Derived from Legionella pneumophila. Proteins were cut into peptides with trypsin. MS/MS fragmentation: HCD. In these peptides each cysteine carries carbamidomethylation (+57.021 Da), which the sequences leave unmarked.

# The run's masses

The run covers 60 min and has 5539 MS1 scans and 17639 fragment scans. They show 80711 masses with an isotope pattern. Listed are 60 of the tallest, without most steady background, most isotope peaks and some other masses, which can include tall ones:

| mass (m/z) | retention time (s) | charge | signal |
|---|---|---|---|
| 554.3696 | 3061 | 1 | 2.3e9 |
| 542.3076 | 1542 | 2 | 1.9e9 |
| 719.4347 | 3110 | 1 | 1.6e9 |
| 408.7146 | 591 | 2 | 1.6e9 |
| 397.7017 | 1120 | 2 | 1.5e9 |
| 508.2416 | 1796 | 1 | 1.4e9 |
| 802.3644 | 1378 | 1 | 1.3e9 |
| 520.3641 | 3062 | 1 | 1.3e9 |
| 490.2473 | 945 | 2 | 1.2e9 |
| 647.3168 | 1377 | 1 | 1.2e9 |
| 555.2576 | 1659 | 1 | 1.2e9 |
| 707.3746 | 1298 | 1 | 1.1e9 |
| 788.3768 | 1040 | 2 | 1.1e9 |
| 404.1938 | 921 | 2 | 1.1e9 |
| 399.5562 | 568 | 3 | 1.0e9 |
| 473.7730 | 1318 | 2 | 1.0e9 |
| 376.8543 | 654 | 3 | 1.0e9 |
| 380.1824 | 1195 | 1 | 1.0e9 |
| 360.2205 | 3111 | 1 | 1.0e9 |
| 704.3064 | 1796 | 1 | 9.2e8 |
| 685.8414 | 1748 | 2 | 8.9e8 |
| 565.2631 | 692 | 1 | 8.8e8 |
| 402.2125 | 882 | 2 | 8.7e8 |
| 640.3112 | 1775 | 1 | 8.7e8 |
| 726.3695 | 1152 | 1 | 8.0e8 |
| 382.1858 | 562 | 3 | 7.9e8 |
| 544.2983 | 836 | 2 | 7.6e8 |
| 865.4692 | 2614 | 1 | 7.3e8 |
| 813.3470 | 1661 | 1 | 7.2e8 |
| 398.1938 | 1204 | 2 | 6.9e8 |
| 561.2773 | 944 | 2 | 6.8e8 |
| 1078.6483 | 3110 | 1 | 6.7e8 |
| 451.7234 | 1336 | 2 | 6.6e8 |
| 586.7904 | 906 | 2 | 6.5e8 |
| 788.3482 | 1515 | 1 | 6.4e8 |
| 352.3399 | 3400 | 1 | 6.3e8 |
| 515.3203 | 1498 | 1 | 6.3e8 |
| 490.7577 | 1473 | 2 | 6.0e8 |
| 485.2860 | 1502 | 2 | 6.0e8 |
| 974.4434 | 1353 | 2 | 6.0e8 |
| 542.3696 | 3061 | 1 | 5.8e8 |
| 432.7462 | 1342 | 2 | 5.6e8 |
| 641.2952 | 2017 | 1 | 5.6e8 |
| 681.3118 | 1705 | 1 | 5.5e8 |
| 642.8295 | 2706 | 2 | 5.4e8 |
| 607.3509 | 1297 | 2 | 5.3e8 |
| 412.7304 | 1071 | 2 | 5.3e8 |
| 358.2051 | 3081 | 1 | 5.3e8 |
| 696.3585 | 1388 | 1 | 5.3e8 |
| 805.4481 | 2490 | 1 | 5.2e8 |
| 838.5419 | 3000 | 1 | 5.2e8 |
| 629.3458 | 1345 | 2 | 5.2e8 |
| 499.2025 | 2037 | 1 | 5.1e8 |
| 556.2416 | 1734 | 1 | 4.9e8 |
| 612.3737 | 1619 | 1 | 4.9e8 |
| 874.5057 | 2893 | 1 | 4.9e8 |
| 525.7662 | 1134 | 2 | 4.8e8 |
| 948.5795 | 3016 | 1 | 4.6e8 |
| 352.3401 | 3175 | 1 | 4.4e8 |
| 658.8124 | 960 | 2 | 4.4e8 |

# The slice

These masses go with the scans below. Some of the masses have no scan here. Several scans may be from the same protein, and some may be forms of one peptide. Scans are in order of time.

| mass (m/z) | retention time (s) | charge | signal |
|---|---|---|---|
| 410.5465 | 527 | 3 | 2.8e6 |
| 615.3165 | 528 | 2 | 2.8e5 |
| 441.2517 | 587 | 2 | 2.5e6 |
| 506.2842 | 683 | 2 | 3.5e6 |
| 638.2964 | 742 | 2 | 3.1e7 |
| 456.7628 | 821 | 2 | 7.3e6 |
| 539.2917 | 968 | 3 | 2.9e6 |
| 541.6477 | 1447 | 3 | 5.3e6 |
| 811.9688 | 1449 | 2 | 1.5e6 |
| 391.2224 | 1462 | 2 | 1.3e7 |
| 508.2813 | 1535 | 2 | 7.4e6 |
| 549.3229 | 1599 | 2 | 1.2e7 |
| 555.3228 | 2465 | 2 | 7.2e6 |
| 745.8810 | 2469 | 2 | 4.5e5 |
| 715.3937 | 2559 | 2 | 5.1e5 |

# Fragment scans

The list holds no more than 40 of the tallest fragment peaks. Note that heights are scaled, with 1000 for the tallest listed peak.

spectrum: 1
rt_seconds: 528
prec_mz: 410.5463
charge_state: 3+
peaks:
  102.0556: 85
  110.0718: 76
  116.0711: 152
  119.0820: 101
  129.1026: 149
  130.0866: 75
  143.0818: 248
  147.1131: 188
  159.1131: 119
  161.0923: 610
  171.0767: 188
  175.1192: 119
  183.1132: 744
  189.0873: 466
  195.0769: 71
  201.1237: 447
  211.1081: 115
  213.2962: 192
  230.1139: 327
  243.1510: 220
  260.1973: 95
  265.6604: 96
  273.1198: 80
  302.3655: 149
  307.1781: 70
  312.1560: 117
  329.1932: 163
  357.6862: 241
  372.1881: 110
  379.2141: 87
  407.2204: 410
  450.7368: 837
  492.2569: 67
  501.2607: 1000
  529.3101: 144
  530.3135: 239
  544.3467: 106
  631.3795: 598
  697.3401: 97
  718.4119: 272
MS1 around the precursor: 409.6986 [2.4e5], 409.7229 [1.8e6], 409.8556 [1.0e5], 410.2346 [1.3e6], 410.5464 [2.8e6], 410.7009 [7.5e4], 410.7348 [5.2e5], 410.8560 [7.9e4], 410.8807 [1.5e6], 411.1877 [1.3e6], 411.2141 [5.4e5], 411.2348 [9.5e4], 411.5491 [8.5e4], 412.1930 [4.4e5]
Top candidate: EVTSVNDRPGR
ID confidence: 99%
Source protein: Cell division protein FtsA (ftsA, A0AAN5P865)
Peak assignments: 501.26 [y9^2], 450.74 [y8^2], 161.09 [int(TS-CO)], 189.09 [int(TS)], 201.12 [a2], 407.22 [y7^2], 357.69 [y6^2], 243.15 [y4^2], 171.08 [int(TS-H2O)], 329.19 [y3], 175.12 [y1], 312.16 [b3-H2O], 211.11 [b2-H2O], 697.34 [y6-NH3], 102.06 [a1], 492.26 [y9-H2O^2]

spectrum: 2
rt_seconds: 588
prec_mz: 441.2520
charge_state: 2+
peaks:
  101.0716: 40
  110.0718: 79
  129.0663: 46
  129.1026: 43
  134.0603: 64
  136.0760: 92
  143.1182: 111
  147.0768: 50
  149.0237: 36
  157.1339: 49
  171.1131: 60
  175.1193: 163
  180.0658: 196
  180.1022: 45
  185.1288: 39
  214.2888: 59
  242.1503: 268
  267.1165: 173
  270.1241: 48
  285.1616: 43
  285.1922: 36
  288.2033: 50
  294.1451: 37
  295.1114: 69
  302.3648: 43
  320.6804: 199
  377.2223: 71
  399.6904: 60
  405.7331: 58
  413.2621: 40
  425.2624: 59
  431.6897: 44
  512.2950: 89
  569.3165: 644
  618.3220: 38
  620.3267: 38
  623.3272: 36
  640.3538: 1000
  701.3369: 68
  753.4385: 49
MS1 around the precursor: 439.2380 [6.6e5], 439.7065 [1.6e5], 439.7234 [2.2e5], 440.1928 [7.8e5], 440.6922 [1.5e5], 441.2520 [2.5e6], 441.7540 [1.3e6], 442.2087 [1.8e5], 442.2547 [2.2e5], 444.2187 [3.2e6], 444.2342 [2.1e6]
Top candidate: AGIAGSHIR
ID confidence: 99%
Source protein: Cell division protein FtsA (ftsA, A0AAN5P865)
Peak assignments: 640.35 [y6], 569.32 [y5], 242.15 [b3], 320.68 [y6^2], 175.12 [y1], 143.12 [int(GI-CO)], 512.30 [y4], 110.07 [Imm-H], 377.22 [y7^2], 171.11 [int(GI)], 425.26 [y3], 405.73 [y8^2], 288.20 [y2], 753.44 [y7], 157.13 [int(IA-CO)], 129.07 [b2], 285.16 [y5^2], 101.07 [a2], 185.13 [int(IA)], 623.33 [y6-NH3]

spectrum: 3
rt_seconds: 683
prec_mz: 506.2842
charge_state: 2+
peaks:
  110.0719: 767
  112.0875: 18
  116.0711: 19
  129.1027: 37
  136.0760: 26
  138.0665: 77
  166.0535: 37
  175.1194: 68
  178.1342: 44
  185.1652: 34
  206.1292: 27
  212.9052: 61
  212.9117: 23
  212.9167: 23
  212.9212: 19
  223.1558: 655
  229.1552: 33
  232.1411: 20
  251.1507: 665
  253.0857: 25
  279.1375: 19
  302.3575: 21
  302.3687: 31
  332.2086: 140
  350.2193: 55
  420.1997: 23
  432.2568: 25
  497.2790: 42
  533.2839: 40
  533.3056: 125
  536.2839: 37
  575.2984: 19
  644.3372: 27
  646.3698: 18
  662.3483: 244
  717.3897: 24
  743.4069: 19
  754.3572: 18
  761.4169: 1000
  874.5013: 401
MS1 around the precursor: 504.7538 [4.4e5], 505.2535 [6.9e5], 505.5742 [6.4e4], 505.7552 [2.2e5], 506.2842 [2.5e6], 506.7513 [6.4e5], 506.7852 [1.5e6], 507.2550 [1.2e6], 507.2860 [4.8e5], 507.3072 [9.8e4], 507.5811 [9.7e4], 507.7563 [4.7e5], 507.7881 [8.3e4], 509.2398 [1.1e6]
Top candidate: HLVETTVGR
ID confidence: 99%
Source protein: DNA-directed RNA polymerase subunit beta' (rpoC, Q5ZYP9)
Peak assignments: 761.42 [y7], 110.07 [Imm-H], 251.15 [b2], 223.16 [a2], 874.50 [y8], 662.35 [y6], 332.21 [b3-H2O], 533.31 [y5], 175.12 [y1], 350.22 [b3], 497.28 [precursor-H2O^2], 644.34 [y6-H2O], 432.26 [y4], 232.14 [y2], 743.41 [y7-H2O], 112.09 [Imm-R-NH3]

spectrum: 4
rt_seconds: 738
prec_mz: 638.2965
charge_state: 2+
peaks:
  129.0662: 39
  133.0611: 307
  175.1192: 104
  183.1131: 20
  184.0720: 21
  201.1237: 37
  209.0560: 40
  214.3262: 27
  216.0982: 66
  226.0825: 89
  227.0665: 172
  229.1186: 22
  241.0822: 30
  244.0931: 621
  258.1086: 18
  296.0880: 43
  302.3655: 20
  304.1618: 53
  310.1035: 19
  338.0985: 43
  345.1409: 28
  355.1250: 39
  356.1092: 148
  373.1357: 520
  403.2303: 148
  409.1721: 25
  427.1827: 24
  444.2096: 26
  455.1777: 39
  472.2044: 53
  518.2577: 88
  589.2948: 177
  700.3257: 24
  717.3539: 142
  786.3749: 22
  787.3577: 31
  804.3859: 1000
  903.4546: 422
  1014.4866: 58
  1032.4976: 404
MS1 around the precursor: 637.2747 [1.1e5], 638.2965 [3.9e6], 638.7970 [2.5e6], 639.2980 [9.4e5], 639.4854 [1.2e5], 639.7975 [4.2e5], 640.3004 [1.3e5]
Top candidate: DQEVSQADVER
ID confidence: 99%
Source protein: Cell division protein FtsA (ftsA, A0AAN5P865)
Peak assignments: 804.39 [y7], 244.09 [b2], 373.14 [b3], 903.45 [y8], 1032.50 [y9], 589.29 [y5], 227.07 [b2-NH3], 403.23 [y3], 356.11 [b3-NH3], 717.35 [y6], 175.12 [y1], 226.08 [b2-H2O], 518.26 [y4], 216.10 [a2], 1014.49 [y9-H2O], 472.20 [b4], 304.16 [y2], 455.18 [b4-NH3], 355.13 [b3-H2O], 201.12 [int(EV-CO)], 787.36 [y7-NH3], 345.14 [a3], 444.21 [a4], 700.33 [y6-NH3], 229.12 [int(EV)], 786.37 [y7-H2O], 258.11 [int(QE)]

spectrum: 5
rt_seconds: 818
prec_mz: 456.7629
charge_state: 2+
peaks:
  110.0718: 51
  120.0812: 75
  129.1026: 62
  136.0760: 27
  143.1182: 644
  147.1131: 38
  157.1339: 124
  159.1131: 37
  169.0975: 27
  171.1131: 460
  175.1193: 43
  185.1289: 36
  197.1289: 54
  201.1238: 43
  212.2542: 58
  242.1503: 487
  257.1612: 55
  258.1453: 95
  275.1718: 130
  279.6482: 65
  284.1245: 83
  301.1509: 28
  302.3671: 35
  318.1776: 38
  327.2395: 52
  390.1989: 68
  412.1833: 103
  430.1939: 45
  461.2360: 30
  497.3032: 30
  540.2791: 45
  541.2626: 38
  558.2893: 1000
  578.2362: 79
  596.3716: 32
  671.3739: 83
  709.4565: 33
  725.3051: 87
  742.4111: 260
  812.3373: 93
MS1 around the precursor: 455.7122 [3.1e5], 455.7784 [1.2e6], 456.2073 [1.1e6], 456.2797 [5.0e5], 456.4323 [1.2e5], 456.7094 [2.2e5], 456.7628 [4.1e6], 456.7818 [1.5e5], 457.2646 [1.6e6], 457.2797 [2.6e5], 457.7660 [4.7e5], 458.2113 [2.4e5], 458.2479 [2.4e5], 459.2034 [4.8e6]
Top candidate: AVAIPADQK
ID confidence: 99%
Source protein: Cell division protein FtsA (ftsA, A0AAN5P865)
Peak assignments: 558.29 [y5], 143.12 [a2], 242.15 [b3], 171.11 [b2], 742.41 [y7], 275.17 [y2], 157.13 [int(AI-CO)], 412.18 [int(PADQ)], 258.15 [y2-NH3], 284.12 [int(PAD)], 671.37 [y6], 390.20 [y3], 279.65 [y5^2], 129.10 [y1-H2O], 257.16 [y2-H2O], 540.28 [y5-H2O], 147.11 [y1], 541.26 [y5-NH3], 185.13 [int(AI)], 461.24 [y4], 169.10 [int(PA)]

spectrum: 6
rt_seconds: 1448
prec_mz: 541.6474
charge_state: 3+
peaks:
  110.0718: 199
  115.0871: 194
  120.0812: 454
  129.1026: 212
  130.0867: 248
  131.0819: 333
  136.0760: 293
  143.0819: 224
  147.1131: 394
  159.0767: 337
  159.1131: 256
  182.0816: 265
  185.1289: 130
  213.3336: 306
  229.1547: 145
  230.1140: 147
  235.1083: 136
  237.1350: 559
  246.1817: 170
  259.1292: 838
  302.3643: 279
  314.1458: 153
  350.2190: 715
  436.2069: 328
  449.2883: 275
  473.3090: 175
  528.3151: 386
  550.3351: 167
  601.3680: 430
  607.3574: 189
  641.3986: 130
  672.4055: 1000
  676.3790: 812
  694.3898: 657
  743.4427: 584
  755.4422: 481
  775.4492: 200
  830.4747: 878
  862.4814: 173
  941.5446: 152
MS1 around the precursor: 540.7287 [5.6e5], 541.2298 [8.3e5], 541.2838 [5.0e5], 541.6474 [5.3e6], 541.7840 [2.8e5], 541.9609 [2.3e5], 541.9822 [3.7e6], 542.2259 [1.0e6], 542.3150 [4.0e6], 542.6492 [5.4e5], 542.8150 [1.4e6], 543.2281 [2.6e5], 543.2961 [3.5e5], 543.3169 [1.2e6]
Top candidate: VHIVTGSVSAAQNIVK
ID confidence: 99%
Source protein: Cell division protein FtsA (ftsA, A0AAN5P865)
Peak assignments: 672.41 [y6], 830.47 [y8], 676.38 [b7-H2O], 350.22 [b3], 694.39 [b7], 743.44 [y7], 237.14 [b2], 601.37 [y5], 147.11 [y1], 159.08 [int(TG)], 131.08 [int(TG-CO)], 449.29 [b4], 130.09 [y1-NH3], 143.08 [int(AA)], 129.10 [y1-H2O], 775.45 [b8-H2O], 110.07 [Imm-H], 115.09 [int(AA-CO)], 607.36 [b6], 473.31 [y4], 862.48 [b9-H2O], 246.18 [y2], 550.34 [b5], 314.15 [int(AQN)], 230.11 [int(SAA)], 229.15 [y2-NH3]

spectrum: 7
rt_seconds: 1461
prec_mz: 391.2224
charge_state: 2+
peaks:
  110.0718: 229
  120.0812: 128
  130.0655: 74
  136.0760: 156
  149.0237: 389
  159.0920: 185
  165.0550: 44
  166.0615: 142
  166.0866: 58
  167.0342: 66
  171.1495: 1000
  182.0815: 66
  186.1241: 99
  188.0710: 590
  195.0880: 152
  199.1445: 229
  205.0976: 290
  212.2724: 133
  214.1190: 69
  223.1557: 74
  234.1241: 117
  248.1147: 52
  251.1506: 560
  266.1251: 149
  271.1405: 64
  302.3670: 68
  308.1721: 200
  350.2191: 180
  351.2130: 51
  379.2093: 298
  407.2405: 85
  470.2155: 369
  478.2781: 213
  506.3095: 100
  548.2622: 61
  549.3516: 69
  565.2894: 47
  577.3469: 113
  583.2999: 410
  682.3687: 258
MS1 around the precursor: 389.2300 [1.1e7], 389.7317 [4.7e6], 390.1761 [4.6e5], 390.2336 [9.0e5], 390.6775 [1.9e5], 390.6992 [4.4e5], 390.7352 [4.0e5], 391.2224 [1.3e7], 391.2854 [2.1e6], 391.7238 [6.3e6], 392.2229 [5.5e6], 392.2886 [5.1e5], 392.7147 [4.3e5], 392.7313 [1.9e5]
Top candidate: VVIHGAW
ID confidence: 99%
Source protein: Murein L,D-transpeptidase catalytic domain family protein (C3928_08540, A0A2S6F053)
Peak assignments: 171.15 [a2], 251.15 [int(IH)], 583.30 [y5], 470.22 [y4], 379.21 [int(IHGA)], 205.10 [y1], 682.37 [y6], 199.14 [b2], 110.07 [Imm-H], 308.17 [int(IHG)], 159.09 [Imm-W], 350.22 [int(VIH)], 195.09 [int(HG)], 266.13 [int(HGA)], 577.35 [b6], 506.31 [b5], 407.24 [int(VIHG)], 223.16 [int(IH-CO)], 549.35 [a6]

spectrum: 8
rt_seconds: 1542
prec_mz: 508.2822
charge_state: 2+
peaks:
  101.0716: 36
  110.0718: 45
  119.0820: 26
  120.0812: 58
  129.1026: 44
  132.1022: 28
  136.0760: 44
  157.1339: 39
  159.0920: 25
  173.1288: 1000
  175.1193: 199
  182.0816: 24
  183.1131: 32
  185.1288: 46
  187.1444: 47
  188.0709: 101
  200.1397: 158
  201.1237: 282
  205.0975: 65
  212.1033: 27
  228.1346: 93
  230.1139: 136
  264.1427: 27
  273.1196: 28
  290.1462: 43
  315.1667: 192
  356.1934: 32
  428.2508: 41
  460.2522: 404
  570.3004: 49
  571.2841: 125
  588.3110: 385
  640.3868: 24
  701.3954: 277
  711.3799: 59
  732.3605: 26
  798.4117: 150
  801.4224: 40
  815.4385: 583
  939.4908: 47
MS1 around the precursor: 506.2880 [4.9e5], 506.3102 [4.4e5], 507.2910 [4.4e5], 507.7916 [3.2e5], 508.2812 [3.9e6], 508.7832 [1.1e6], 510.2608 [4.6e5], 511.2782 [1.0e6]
Top candidate: SLNLQGLDR
ID confidence: 99%
Source protein: Murein L,D-transpeptidase catalytic domain family protein (C3928_08540, A0A2S6F053)
Peak assignments: 173.13 [a2], 815.44 [y7], 460.25 [y4], 588.31 [y5], 201.12 [b2], 701.40 [y6], 175.12 [y1], 315.17 [b3], 200.14 [int(LN-CO)], 798.41 [y7-NH3], 571.28 [y5-NH3], 228.13 [int(LN)], 570.30 [y5-H2O], 290.15 [y2], 428.25 [b4], 101.07 [Imm-Q], 183.11 [b2-H2O], 356.19 [int(NLQ)], 273.12 [y2-NH3]

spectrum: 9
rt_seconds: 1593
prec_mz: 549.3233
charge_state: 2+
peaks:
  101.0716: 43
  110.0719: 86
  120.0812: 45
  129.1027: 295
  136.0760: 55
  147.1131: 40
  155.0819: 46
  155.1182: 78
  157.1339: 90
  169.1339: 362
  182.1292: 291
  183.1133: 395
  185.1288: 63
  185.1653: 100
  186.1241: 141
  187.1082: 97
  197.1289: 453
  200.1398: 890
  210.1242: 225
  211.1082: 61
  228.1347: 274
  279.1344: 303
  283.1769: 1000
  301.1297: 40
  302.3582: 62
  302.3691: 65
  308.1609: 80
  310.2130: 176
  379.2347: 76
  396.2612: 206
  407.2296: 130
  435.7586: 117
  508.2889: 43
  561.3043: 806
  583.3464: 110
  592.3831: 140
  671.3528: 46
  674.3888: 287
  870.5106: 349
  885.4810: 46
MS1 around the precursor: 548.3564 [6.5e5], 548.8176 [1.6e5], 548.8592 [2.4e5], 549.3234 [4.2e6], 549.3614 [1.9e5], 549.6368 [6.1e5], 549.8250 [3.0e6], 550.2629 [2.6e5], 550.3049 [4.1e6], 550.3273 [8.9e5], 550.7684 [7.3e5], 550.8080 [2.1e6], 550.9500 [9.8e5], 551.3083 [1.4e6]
Top candidate: QVPVLPGKPY
ID confidence: 99%
Source protein: SGNH/GDSL hydrolase family protein (JBJ86_04115, A0AAN5SZZ7)
Peak assignments: 283.18 [int(PGK)], 200.14 [a2], 561.30 [y5], 197.13 [int(VP)], 169.13 [int(VP-CO)], 870.51 [y8], 279.13 [y2], 674.39 [y6], 228.13 [b2], 210.12 [b2-H2O], 396.26 [int(LPGK)], 310.21 [int(PVL)], 186.12 [int(GK)], 592.38 [int(PVLPGK)], 407.23 [y3], 435.76 [y8^2], 308.16 [b3-NH3], 211.11 [b2-NH3], 136.08 [Imm-Y], 155.08 [int(PG)], 101.07 [a1]

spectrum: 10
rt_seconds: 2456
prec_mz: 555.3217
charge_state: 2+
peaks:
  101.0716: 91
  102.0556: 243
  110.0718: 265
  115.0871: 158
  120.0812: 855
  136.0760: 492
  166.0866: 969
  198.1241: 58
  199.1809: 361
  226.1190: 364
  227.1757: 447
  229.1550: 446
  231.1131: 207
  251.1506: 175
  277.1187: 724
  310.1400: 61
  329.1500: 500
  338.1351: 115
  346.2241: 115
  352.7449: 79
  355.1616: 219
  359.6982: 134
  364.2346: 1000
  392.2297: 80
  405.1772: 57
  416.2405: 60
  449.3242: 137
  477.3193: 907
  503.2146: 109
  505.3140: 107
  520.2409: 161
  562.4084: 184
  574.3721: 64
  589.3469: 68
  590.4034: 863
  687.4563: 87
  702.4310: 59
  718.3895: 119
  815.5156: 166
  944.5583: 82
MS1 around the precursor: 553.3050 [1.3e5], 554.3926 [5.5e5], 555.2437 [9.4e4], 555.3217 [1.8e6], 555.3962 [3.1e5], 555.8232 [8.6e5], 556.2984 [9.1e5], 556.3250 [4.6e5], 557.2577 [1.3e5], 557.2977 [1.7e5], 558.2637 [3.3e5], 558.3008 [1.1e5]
Top candidate: ILHILPQEF
ID confidence: 99%
Source protein: Cell division protein FtsA (ftsA, A0AAN5P865)
Peak assignments: 364.23 [b3], 166.09 [y1], 477.32 [b4], 590.40 [b5], 120.08 [Imm-F], 277.12 [y2-H2O], 227.18 [b2], 226.12 [int(PQ)], 199.18 [a2], 110.07 [Imm-H], 102.06 [Imm-E], 355.16 [int(PQE)], 562.41 [a5], 251.15 [int(LH)], 815.52 [b7], 520.24 [y4], 449.32 [a4], 346.22 [b3-H2O], 503.21 [y4-NH3], 101.07 [Imm-Q], 687.46 [b6], 944.56 [b8], 198.12 [int(PQ-CO)], 405.18 [y3-H2O]

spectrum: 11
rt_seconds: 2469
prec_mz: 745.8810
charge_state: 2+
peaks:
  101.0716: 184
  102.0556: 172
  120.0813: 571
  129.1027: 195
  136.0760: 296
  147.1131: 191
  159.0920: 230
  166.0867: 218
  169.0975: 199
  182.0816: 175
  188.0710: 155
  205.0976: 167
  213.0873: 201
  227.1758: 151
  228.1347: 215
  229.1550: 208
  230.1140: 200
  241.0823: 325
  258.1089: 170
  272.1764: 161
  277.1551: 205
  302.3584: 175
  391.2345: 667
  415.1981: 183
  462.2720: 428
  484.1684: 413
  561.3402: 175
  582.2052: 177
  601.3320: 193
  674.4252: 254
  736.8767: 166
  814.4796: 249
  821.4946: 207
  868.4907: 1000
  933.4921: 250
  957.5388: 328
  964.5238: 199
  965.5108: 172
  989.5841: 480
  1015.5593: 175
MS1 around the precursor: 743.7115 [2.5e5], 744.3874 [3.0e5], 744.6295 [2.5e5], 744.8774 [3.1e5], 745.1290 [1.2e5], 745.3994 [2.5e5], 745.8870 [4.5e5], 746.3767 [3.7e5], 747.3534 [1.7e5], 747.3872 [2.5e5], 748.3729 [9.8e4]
Top candidate: QEEDPAFLVAPFK
ID confidence: 99%
Source protein: SGNH/GDSL hydrolase family protein (JBJ86_04115, A0AAN5SZZ7)
Peak assignments: 391.23 [y3], 120.08 [Imm-F], 989.58 [y9], 462.27 [y4], 484.17 [b4-H2O], 241.08 [b2-NH3], 674.43 [y6], 821.49 [y7], 277.16 [y2-NH3], 213.09 [int(DP)], 230.11 [a2], 169.10 [int(PA)], 129.10 [y1-H2O], 147.11 [y1], 101.07 [a1], 582.21 [b5-NH3], 561.34 [y5], 102.06 [Imm-E], 258.11 [b2], 736.88 [precursor-H2O^2]

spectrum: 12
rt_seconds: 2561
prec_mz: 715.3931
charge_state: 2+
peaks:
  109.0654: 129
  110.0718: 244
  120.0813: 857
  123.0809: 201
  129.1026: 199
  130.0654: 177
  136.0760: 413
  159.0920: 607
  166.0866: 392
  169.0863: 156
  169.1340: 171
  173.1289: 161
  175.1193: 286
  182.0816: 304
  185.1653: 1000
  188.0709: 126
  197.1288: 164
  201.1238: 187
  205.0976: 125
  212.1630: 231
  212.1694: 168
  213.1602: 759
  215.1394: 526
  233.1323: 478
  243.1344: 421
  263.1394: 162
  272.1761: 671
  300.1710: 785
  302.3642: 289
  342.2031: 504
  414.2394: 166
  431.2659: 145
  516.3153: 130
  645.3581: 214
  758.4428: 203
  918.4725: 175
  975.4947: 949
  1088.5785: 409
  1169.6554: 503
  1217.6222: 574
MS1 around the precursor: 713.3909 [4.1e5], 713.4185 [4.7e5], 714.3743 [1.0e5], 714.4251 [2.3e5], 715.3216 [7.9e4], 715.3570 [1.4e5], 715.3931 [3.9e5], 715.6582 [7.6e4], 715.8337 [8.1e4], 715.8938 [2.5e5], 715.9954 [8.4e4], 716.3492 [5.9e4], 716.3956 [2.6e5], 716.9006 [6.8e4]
Top candidate: VIEIGCIELIDR
ID confidence: 99%
Source protein: DNA polymerase III subunit epsilon (dnaQ, A0A378K8H3)
Peak assignments: 185.17 [a2], 975.49 [y8], 213.16 [b2], 1217.62 [y10], 342.20 [b3], 1088.58 [y9], 175.12 [y1], 645.36 [y5], 758.44 [y6], 918.47 [y7], 516.32 [y4]

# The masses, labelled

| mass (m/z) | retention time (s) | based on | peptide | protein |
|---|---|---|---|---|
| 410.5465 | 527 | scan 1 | EVTSVNDRPGR | ftsA |
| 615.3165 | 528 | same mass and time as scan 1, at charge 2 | EVTSVNDRPGR | ftsA |
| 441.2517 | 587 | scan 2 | AGIAGSHIR | ftsA |
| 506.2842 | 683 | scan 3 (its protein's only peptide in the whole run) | HLVETTVGR | rpoC (rests on one peptide) |
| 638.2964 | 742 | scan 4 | DQEVSQADVER | ftsA |
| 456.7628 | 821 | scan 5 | AVAIPADQK | ftsA |
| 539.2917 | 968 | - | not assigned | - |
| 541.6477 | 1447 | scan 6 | VHIVTGSVSAAQNIVK | ftsA |
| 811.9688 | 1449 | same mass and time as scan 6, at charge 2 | VHIVTGSVSAAQNIVK | ftsA |
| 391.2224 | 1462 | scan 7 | VVIHGAW | Murein L,D-transpeptidase catalytic domain family protein (A0A2S6F053) |
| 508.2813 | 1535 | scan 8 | SLNLQGLDR | Murein L,D-transpeptidase catalytic domain family protein (A0A2S6F053) |
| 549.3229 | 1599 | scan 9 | QVPVLPGKPY | SGNH/GDSL hydrolase family protein (A0AAN5SZZ7) |
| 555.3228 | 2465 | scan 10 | ILHILPQEF | ftsA |
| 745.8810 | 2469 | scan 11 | QEEDPAFLVAPFK | SGNH/GDSL hydrolase family protein (A0AAN5SZZ7) |
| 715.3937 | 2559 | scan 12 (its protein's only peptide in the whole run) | VIEIGCIELIDR | dnaQ (rests on one peptide) |

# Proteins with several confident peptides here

- Scans 1, 2, 4, 5, 6 and 10: 6 peptides of Cell division protein FtsA (ftsA, A0AAN5P865). These scans cover residues 81-89, 101-111, 118-135, 158-173 and 276-286 of its 412 residues.
- Scans 7 and 8: 2 peptides of Murein L,D-transpeptidase catalytic domain family protein (C3928_08540, A0A2S6F053). These scans cover residues 142-150 and 161-167 of its 225 residues.
- Scans 9 and 11: 2 peptides of SGNH/GDSL hydrolase family protein (JBJ86_04115, A0AAN5SZZ7). These scans cover residues 53-65 and 114-123 of its 433 residues.